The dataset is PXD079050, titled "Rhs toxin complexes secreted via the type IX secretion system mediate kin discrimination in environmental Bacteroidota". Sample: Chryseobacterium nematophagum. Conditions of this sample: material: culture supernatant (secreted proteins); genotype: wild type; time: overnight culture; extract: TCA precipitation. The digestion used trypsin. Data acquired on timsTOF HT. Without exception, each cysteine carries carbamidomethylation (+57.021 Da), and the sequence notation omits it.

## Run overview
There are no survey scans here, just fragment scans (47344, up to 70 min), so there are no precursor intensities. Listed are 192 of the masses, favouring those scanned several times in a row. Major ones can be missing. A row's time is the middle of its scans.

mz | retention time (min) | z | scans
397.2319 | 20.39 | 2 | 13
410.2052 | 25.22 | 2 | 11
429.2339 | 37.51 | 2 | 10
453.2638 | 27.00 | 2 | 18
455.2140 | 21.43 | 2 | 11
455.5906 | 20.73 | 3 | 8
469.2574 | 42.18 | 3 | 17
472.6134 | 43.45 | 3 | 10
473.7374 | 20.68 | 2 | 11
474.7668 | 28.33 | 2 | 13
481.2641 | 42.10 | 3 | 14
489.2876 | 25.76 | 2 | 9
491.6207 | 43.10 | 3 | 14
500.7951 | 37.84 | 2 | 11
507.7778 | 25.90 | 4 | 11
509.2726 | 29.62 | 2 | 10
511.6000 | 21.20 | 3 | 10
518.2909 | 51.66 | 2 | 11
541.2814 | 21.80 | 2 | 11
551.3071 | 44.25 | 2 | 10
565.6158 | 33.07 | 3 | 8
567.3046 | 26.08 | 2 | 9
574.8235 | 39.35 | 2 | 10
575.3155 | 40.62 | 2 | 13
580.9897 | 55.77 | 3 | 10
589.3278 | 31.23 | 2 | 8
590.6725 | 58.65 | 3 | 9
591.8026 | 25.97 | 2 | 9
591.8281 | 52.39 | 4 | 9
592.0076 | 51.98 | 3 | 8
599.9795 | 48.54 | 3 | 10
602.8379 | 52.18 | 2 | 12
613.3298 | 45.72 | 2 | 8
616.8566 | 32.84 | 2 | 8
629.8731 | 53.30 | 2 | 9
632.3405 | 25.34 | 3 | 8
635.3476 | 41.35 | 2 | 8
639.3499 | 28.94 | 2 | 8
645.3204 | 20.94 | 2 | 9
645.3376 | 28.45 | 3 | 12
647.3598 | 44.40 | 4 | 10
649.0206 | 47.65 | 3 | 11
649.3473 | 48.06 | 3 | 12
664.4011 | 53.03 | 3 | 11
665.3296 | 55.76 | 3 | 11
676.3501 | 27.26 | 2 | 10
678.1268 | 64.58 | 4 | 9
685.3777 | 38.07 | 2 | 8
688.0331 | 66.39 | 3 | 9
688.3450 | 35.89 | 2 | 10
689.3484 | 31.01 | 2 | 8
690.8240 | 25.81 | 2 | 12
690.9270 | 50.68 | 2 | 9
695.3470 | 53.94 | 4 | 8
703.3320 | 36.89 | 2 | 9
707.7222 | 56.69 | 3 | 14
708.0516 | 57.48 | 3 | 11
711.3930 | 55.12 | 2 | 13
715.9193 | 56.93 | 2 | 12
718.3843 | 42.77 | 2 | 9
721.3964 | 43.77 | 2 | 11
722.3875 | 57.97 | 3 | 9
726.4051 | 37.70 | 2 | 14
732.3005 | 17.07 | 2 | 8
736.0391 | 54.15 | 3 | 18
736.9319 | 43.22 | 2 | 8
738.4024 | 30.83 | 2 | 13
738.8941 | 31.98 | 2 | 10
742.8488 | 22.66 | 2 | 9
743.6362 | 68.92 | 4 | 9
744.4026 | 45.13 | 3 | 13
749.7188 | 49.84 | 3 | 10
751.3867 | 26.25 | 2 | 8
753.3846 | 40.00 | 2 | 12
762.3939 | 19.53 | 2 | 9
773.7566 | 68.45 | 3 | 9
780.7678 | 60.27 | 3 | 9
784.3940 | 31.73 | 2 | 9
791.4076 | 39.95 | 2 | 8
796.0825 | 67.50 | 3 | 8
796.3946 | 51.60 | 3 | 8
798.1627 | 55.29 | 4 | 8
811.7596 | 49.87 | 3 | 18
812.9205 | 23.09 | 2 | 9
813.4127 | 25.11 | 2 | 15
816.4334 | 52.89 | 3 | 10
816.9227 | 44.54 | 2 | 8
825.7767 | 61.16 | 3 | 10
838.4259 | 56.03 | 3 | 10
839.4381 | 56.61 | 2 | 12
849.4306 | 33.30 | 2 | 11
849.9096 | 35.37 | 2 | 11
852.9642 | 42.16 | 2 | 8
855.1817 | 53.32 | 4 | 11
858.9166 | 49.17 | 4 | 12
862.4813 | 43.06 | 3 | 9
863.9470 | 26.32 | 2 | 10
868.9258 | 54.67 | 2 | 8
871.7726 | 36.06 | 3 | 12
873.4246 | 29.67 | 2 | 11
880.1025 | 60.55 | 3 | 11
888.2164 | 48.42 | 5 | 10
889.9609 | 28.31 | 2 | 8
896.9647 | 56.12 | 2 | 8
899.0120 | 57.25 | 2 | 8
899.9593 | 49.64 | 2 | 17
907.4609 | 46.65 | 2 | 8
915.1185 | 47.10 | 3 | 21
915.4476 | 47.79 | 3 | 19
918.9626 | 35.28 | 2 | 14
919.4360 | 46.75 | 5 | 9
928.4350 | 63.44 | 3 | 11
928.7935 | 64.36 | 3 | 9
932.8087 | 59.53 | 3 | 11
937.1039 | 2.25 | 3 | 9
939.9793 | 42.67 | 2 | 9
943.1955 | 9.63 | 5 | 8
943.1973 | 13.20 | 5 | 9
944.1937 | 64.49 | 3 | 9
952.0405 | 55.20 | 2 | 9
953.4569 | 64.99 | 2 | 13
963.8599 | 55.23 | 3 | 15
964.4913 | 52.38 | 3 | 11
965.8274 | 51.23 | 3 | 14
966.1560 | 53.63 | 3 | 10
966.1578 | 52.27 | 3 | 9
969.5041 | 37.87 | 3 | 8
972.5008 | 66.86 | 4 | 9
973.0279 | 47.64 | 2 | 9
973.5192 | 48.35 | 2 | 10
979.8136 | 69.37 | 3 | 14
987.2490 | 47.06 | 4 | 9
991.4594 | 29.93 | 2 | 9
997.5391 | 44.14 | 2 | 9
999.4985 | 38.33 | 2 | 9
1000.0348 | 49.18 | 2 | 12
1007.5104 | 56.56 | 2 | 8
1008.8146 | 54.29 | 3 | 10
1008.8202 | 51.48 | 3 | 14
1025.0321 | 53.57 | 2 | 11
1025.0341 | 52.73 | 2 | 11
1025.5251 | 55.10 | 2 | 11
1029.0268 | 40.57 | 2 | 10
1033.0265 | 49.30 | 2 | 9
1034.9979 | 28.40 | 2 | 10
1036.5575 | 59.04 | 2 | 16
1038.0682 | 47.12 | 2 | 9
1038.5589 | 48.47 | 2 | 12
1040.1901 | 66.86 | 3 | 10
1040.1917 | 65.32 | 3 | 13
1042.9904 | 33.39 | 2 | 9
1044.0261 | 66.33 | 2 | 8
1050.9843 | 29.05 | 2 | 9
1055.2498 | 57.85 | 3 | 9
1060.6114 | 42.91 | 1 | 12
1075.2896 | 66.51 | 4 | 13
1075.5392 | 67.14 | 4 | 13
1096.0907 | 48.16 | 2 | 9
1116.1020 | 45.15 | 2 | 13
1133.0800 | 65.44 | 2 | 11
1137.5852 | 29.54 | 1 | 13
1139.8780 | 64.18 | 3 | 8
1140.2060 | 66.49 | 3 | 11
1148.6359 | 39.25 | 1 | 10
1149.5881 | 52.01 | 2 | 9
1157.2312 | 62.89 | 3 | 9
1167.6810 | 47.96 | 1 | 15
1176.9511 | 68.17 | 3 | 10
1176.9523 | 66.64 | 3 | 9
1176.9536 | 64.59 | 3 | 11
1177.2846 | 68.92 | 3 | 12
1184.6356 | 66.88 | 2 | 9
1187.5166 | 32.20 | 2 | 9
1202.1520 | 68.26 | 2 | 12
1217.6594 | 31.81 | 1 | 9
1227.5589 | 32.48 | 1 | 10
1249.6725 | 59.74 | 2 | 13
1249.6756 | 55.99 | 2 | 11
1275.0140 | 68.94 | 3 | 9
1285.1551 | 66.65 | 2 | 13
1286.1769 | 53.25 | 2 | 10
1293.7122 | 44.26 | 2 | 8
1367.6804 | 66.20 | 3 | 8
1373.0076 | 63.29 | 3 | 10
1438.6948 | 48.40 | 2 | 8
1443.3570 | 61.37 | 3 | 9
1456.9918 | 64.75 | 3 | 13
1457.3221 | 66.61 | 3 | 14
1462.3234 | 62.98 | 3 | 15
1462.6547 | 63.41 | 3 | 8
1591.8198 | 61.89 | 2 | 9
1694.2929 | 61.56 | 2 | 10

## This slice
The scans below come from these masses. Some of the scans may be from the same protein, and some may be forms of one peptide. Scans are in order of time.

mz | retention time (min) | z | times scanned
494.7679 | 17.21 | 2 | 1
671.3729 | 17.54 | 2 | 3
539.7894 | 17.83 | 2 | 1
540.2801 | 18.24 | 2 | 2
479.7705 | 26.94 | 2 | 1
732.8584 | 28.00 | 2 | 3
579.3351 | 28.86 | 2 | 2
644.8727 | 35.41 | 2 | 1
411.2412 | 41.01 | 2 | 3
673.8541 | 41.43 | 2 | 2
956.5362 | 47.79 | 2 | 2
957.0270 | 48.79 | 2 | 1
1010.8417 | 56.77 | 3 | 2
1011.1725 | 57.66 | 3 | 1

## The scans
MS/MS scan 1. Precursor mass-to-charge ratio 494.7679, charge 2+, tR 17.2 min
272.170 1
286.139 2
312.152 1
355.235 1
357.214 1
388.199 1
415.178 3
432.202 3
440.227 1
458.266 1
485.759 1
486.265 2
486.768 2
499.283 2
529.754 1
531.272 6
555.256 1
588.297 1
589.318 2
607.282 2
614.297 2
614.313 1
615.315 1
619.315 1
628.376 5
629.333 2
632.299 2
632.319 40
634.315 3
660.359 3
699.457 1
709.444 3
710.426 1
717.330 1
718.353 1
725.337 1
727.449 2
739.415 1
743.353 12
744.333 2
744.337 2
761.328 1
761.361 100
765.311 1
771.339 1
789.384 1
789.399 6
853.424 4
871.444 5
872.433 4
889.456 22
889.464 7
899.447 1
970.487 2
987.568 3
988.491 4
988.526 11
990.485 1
Fragment ions: no ion series assigned
Plausible peptides: no reliable match

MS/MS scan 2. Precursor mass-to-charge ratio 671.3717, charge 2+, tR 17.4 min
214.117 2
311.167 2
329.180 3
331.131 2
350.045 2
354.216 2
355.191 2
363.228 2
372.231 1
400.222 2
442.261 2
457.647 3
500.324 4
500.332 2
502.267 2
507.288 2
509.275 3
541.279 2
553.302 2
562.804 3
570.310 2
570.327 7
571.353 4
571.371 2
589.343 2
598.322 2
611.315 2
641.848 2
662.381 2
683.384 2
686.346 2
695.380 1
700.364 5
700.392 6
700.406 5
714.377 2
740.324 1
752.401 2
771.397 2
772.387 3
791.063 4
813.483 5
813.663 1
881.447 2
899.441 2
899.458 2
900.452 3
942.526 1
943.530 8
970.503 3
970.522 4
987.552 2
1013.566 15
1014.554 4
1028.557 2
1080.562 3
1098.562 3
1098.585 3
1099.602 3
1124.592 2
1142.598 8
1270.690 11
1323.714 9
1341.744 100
Fragment ions: y3+ = 372.23 | y4+ = 500.32 | y5+ = 571.35 | y6+ = 700.41 | y7+ = 813.48 | y8+ = 942.53 | y9+ = 1013.57 | y9++ = 507.29 | y10+ = 1142.60 | y11+ = 1270.69 | b3+ = 329.18 | b4+ = 400.22 | b7+ = 771.40 | b9+ = 970.52 | b10+ = 1098.59 | b11++ = 598.32 | y3-H2O+ = 354.22 | y3-NH3+ = 355.19 | y6-NH3+ = 683.38 | y10-H2O+ = 1124.59 | y10-H2O++ = 562.80 | b3-H2O+ = 311.17 | b10-H2O+ = 1080.56 | b10-NH3++ = 541.28 | prec+ = 1341.74
Plausible peptides: {"AKEAELQ[Deamidated]AKQPK": 0.99}

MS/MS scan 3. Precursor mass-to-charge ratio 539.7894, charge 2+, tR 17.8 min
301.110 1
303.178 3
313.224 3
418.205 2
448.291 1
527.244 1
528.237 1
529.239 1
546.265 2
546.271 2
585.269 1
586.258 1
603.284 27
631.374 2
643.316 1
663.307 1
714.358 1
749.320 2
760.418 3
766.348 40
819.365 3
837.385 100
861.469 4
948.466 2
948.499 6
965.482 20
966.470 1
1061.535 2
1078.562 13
Fragment ions: y3+ = 303.18 | y4+ = 418.21 | y5+ = 546.27 | y6+ = 603.28 | y7+ = 766.35 | y8+ = 837.39 | y9+ = 965.48 | b3+ = 313.22 | y5-NH3+ = 529.24 | y6-H2O+ = 585.27 | y6-NH3+ = 586.26 | y7-NH3+ = 749.32 | prec+ = 1078.56
Plausible peptides: {"LKAYGQDAGR": 0.99}

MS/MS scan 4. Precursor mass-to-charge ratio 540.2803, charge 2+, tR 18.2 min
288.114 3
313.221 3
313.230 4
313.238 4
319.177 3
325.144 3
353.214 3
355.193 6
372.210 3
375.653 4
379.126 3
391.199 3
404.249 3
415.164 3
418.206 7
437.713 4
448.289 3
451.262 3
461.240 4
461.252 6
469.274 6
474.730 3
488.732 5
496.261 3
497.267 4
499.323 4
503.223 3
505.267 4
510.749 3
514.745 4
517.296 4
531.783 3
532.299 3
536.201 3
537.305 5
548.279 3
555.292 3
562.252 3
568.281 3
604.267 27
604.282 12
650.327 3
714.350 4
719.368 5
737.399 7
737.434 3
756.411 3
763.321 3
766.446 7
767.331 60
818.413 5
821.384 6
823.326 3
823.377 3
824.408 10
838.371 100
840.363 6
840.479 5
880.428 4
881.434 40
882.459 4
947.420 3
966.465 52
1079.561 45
Compared with scan 3, the neutral mass is about 0.98 Da heavier. Shared peaks include that scan's b3+ and y4+. Shifted by that mass: scan 3's y6+ to 604.27, y7+ to 767.33, y8+ to 838.37, y9+ to 966.47.
Fragment ions: y4+ = 418.21 | y6+ = 604.27 | y7+ = 767.33 | y8+ = 838.37 | y9+ = 966.47 | b3+ = 313.22 | y7-NH3++ = 375.65 | y9-H2O++ = 474.73
Plausible peptides: {"LKAYGQ[Deamidated]DAGR": 0.95}

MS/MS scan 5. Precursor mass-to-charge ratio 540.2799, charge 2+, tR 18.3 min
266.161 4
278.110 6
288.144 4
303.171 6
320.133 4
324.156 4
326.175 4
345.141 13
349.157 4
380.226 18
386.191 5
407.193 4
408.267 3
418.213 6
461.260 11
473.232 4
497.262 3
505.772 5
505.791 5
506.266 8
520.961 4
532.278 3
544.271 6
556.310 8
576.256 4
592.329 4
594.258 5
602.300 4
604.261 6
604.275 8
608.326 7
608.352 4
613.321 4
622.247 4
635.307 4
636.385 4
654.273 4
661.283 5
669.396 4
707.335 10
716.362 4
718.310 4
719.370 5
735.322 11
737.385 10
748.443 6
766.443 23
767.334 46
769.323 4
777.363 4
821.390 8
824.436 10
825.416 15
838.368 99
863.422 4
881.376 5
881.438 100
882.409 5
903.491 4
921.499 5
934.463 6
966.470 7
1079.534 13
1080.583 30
The same precursor as scan 4 and at about the same time. Shared peaks include that scan's y4+, y6+, y7+, y8+ and y9+.
Fragment ions: y4+ = 418.21 | y6+ = 604.28 | y7+ = 767.33 | y8+ = 838.37 | y9+ = 966.47 | b7+ = 777.36
Plausible peptides: {"LKAYGQ[Deamidated]DAGR": 0.95}

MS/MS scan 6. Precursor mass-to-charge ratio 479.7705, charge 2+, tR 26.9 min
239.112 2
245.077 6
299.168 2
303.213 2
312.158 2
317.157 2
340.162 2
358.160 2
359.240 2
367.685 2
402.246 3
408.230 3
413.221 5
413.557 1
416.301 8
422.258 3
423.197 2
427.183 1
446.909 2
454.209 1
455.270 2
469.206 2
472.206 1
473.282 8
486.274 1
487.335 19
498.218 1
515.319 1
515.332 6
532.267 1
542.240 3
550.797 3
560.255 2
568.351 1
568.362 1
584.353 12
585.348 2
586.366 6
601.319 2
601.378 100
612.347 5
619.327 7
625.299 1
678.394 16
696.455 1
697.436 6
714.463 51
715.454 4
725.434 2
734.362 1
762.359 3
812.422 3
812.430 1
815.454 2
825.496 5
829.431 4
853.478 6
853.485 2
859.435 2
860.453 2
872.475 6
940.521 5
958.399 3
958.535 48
Fragment ions: y2+ = 303.21 | y3+ = 416.30 | y4+ = 487.34 | y5+ = 601.38 | y6+ = 714.46 | y7++ = 422.26 | b2+ = 245.08 | b3+ = 358.16 | b4+ = 472.21 | b7+ = 812.43 | y5-NH3+ = 584.35 | y6-NH3+ = 697.44 | y7-H2O+ = 825.50 | prec+ = 958.54 | internal NALR = 455.27
Plausible peptides: {"DEINALRK": 0.99}

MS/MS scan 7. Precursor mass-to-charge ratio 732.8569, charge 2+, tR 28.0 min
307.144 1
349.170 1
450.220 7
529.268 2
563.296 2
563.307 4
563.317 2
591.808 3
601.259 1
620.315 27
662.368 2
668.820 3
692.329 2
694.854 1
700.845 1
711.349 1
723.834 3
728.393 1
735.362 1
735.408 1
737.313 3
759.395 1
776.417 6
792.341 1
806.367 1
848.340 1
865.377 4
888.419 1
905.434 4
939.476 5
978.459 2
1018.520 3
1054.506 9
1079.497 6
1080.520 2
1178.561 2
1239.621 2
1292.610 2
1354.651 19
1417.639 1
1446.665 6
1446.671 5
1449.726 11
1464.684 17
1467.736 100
Fragment ions: y2+ = 307.14 | y6+ = 737.31 | y7+ = 865.38 | y8+ = 978.46 | y9+ = 1079.50 | y10+ = 1178.56 | y11+ = 1292.61 | b7+ = 728.39 | y7-NH3+ = 848.34
Plausible peptides: {"ATNVTLQSVDECK": 0.90}

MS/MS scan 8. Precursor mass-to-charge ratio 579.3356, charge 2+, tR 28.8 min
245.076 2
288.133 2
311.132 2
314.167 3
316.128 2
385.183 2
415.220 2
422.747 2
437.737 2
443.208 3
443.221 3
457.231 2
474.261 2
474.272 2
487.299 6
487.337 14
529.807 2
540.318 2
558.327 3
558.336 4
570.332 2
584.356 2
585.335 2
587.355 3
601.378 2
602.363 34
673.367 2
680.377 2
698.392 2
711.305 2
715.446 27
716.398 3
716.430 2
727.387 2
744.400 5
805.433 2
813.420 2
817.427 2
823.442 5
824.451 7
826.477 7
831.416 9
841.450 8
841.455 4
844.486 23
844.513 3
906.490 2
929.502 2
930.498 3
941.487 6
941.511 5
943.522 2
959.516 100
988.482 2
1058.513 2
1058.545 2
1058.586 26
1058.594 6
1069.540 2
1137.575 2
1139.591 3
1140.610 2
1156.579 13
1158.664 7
Fragment ions: y4+ = 487.34 | y5+ = 602.36 | y6+ = 715.45 | y7+ = 844.49 | y7++ = 422.75 | y8+ = 959.52 | y9+ = 1058.59 | b3+ = 314.17 | b4+ = 443.21 | y5-NH3+ = 585.34 | y7-H2O+ = 826.48 | y8-H2O+ = 941.51 | a4+ = 415.22 | prec-H2O++ = 570.33 | internal DE = 245.08 | internal VDEI = 457.23
Plausible peptides: {"VVDEIN[Deamidated]ALRK": 0.99}

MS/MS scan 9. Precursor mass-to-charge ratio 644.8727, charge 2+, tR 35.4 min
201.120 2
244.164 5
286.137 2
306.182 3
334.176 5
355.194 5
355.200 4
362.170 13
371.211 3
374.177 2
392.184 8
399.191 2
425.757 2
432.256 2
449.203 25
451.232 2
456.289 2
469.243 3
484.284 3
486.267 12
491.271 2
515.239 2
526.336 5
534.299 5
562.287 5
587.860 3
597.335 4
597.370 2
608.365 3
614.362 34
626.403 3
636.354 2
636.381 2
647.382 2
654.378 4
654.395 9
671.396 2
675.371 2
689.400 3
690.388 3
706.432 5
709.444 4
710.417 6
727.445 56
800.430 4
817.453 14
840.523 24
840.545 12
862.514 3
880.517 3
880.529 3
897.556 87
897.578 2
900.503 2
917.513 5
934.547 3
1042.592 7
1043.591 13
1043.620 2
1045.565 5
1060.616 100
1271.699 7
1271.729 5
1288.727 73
Fragment ions: y2+ = 244.16 | y4+ = 486.27 | y5+ = 614.36 | y6+ = 727.45 | y7+ = 840.52 | y8+ = 897.56 | y9+ = 1060.62 | b3+ = 392.18 | b4+ = 449.20 | b5+ = 562.29 | b6+ = 675.37 | b8+ = 917.51 | b9+ = 1045.57 | y3-NH3+ = 355.20 | y4-NH3+ = 469.24 | y5-NH3+ = 597.34 | y6-NH3+ = 710.42 | y8-NH3+ = 880.53 | y9-NH3+ = 1043.59 | a2+ = 201.12 | prec-NH3++ = 636.35 | prec+ = 1288.73 | internal IYG = 334.18 | internal LKNQ = 484.28
Plausible peptides: {"DIYGILKNQPK": 0.99}

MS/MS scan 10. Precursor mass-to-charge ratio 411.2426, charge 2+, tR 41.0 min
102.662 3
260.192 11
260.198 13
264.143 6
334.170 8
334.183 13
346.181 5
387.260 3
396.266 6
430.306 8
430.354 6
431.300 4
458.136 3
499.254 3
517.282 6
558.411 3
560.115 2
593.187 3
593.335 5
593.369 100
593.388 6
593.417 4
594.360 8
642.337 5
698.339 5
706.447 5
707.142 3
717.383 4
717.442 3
Fragment ions: y2+ = 260.20 | y4+ = 430.31 | y5+ = 593.37 | y6+ = 706.45
Plausible peptides: {"DIYGILK": 0.95}

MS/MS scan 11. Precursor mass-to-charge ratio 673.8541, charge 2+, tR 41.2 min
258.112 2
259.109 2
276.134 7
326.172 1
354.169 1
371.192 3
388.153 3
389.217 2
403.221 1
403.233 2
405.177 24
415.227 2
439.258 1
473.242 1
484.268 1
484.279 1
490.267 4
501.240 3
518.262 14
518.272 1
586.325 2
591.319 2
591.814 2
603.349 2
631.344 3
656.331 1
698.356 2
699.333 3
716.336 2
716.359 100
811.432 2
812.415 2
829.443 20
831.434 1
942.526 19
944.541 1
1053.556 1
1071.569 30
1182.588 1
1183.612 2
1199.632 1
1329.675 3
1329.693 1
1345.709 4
Fragment ions: y3+ = 403.23 | y6+ = 716.36 | y7++ = 415.23 | y8+ = 942.53 | y9+ = 1071.57 | y10+ = 1199.63 | b2+ = 276.13 | b3+ = 405.18 | b4+ = 518.26 | b5+ = 631.34 | b7+ = 829.44 | y6-H2O+ = 698.36 | y6-NH3+ = 699.33 | y9-H2O+ = 1053.56 | y10-NH3+ = 1182.59 | y10-H2O++ = 591.32 | y10-NH3++ = 591.81 | b2-NH3+ = 259.11 | b3-NH3+ = 388.15 | b4-NH3+ = 501.24 | b7-H2O+ = 811.43 | b7-NH3+ = 812.42 | a4+ = 490.27 | a5+ = 603.35 | internal QEI = 371.19 | internal QEIL = 484.28
Plausible peptides: {"FQEILPTDIDR": 0.99}

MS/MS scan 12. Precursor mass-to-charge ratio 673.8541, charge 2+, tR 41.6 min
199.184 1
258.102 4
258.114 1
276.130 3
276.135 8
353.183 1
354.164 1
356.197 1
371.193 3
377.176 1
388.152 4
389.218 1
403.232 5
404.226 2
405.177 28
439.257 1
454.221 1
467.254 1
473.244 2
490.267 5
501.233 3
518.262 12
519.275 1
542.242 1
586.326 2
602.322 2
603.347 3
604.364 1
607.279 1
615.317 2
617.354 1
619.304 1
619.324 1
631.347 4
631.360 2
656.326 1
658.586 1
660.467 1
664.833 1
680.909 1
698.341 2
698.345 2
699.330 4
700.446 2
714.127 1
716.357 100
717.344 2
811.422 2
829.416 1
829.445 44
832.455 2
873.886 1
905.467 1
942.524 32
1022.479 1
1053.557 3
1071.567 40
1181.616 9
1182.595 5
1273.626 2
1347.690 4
Same precursor as scan 11 and at about the same time. Shared peaks include that scan's b3+, b4+, b5+, b7+, y3+, y6+, y8+ and y9+.
Fragment ions: y3+ = 403.23 | y5+ = 619.30 | y6+ = 716.36 | y8+ = 942.52 | y9+ = 1071.57 | b2+ = 276.14 | b3+ = 405.18 | b4+ = 518.26 | b5+ = 631.35 | b7+ = 829.45 | y6-H2O+ = 698.35 | y6-NH3+ = 699.33 | y9-H2O+ = 1053.56 | y10-H2O+ = 1181.62 | y10-NH3+ = 1182.60 | b3-NH3+ = 388.15 | b4-NH3+ = 501.23 | a4+ = 490.27 | a5+ = 603.35 | internal QEI-H2O = 353.18 | internal QEI = 371.19 | internal PTDID = 542.24
Plausible peptides: {"FQEILPTDIDR": 0.99}

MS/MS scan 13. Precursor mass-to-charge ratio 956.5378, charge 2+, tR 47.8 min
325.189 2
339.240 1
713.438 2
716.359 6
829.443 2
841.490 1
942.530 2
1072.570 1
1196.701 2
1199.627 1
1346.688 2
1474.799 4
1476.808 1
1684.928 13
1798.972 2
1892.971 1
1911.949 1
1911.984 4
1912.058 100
Relative to scan 11, this peptide measures about 565.37 Da heavier. The peaks in common include that scan's y6+, y8+ and y10+. Moved by the same mass: scan 11's b2+ to 841.49 (b7+ here), b5+ to 1196.70 (b10+ here).
Fragment ions: y6+ = 716.36 | y7+ = 829.44 | y8+ = 942.53 | y10+ = 1199.63 | y11+ = 1346.69 | y12+ = 1474.80 | y14+ = 1684.93 | y15+ = 1798.97 | b3+ = 325.19 | b6+ = 713.44 | b7+ = 841.49 | b10+ = 1196.70 | prec+ = 1912.06 | internal PIK = 339.24
Plausible peptides: {"INPIKFQEILPTDIDR": 0.99}

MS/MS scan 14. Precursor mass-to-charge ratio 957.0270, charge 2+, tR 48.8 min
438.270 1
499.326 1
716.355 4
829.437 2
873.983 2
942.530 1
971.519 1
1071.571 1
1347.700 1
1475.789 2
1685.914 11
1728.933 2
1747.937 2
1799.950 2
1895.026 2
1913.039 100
Compared with scan 13, this peptide measures about 0.98 Da heavier. Recurring here: scan 13's y6+, y7+ and y8+. Moved by the same mass: scan 13's y12+ to 1475.79, y14+ to 1685.91, y15+ to 1799.95.
Fragment ions: y6+ = 716.36 | y7+ = 829.44 | y8+ = 942.53 | y9+ = 1071.57 | y11+ = 1347.70 | y12+ = 1475.79 | y14+ = 1685.91 | y15+ = 1799.95 | b4+ = 438.27 | b8+ = 971.52 | prec+ = 1913.04
Plausible peptides: {"INPIKFQ[Deamidated]EILPTDIDR": 0.95}

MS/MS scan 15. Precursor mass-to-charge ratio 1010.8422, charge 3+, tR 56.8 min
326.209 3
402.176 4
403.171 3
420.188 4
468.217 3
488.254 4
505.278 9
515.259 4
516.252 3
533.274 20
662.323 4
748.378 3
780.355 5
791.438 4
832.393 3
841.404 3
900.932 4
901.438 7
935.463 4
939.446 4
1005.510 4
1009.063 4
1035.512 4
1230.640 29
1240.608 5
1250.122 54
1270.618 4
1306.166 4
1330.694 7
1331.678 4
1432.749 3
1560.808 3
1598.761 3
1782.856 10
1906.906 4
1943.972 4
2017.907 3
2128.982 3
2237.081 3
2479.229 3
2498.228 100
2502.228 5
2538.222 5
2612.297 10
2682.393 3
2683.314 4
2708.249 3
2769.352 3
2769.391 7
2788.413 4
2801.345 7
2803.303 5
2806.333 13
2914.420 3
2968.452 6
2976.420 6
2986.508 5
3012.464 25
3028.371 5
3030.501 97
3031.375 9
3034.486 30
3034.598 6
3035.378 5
Fragment ions: y7+ = 791.44 | y11+ = 1230.64 | y12+ = 1331.68 | y13+ = 1432.75 | y14+ = 1560.81 | y21+ = 2498.23 | y22++ = 1306.17 | y23+ = 2682.39 | y24+ = 2769.39 | b4+ = 420.19 | b5+ = 533.27 | b13+ = 1598.76 | b15++ = 900.93 | y21-H2O++ = 1240.61 | b4-H2O+ = 402.18 | b5-H2O+ = 515.26 | b5-NH3+ = 516.25 | b14-H2O++ = 841.40 | b15-H2O+ = 1782.86 | a5+ = 505.28 | prec+ = 3030.50 | b15++ isotope = 901.44
Plausible peptides: {"FNSALPYAEKWYQTTPDNLEAVMTLK": 0.90}

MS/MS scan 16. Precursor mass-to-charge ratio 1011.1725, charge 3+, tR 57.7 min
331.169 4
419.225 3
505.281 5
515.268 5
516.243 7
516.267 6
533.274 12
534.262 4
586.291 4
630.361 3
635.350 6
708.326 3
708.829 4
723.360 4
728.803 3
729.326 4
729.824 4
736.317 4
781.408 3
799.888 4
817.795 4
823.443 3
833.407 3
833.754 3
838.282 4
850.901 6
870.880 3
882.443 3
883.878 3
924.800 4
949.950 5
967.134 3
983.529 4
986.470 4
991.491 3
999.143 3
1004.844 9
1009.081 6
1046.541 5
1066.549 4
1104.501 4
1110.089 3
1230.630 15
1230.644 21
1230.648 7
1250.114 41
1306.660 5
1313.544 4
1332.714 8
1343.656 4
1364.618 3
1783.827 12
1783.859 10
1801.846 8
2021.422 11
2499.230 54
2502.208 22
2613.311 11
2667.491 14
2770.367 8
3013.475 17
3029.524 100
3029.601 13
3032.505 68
Against scan 15, this peptide measures about 0.99 Da heavier. Recurring here: that scan's b5+ and y11+. Moved by the same mass, divided by the ion's charge: scan 15's y21+ to 2499.23, y22++ to 1306.66, y24+ to 2770.37.
Fragment ions: y11+ = 1230.64 | y14++ = 781.41 | y21+ = 2499.23 | y21++ = 1250.11 | y22++ = 1306.66 | y24+ = 2770.37 | b5+ = 533.27 | b14++ = 850.90 | b15+ = 1801.85 | b16++ = 949.95 | b5-H2O+ = 515.27 | b5-NH3+ = 516.24 | b15-H2O+ = 1783.83 | a5+ = 505.28
Plausible peptides: {"FNSALPYAEKWYQ[Deamidated]TTPDNLEAVMTLK": 0.65}

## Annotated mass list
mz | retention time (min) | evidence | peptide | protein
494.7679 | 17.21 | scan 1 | not assigned | -
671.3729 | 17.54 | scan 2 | AKEAELQ[Deamidated]AKQPK | Uncharacterized protein (A0A3M7L8K2)
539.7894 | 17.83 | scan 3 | LKAYGQDAGR | DUF4468 domain-containing protein (A0A3M7LDC8)
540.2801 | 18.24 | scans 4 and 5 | LKAYGQ[Deamidated]DAGR | DUF4468 domain-containing protein (A0A3M7LDC8)
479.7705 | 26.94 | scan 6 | DEINALRK | Uncharacterized protein (A0A3M7L8K2)
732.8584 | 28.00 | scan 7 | ATNVTLQSVDECK | DUF4468 domain-containing protein (A0A3M7LDC8)
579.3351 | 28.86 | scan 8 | VVDEIN[Deamidated]ALRK | Uncharacterized protein (A0A3M7L8K2)
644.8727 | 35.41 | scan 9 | DIYGILKNQPK | Uncharacterized protein (A0A3M7L8K2)
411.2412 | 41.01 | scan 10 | DIYGILK | Uncharacterized protein (A0A3M7L8K2)
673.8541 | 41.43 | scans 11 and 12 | FQEILPTDIDR | DUF4468 domain-containing protein (A0A3M7LDC8)
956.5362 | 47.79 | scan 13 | INPIKFQEILPTDIDR | DUF4468 domain-containing protein (A0A3M7LDC8)
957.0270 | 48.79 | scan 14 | INPIKFQ[Deamidated]EILPTDIDR | DUF4468 domain-containing protein (A0A3M7LDC8)
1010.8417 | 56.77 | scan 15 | FNSALPYAEKWYQTTPDNLEAVMTLK | Uncharacterized protein (A0A3M7L8K2)
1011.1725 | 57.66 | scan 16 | FNSALPYAEKWYQ[Deamidated]TTPDNLEAVMTLK (uncertain) | Uncharacterized protein (A0A3M7L8K2), if the peptide is right

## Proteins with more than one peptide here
- Scans 2, 6, 8, 9, 10 and 15: 6 peptides of Uncharacterized protein (D1632_11715, A0A3M7L8K2). These scans cover residues 264-273, 290-326 and 332-343 of its 343 residues. Scan 16 may belong here too.
- Scans 3, 4, 5, 7, 11, 12, 13 and 14: 4 peptides of DUF4468 domain-containing protein (D1632_10420, A0A3M7LDC8). These scans cover residues 33-55 and 71-86 of its 149 residues.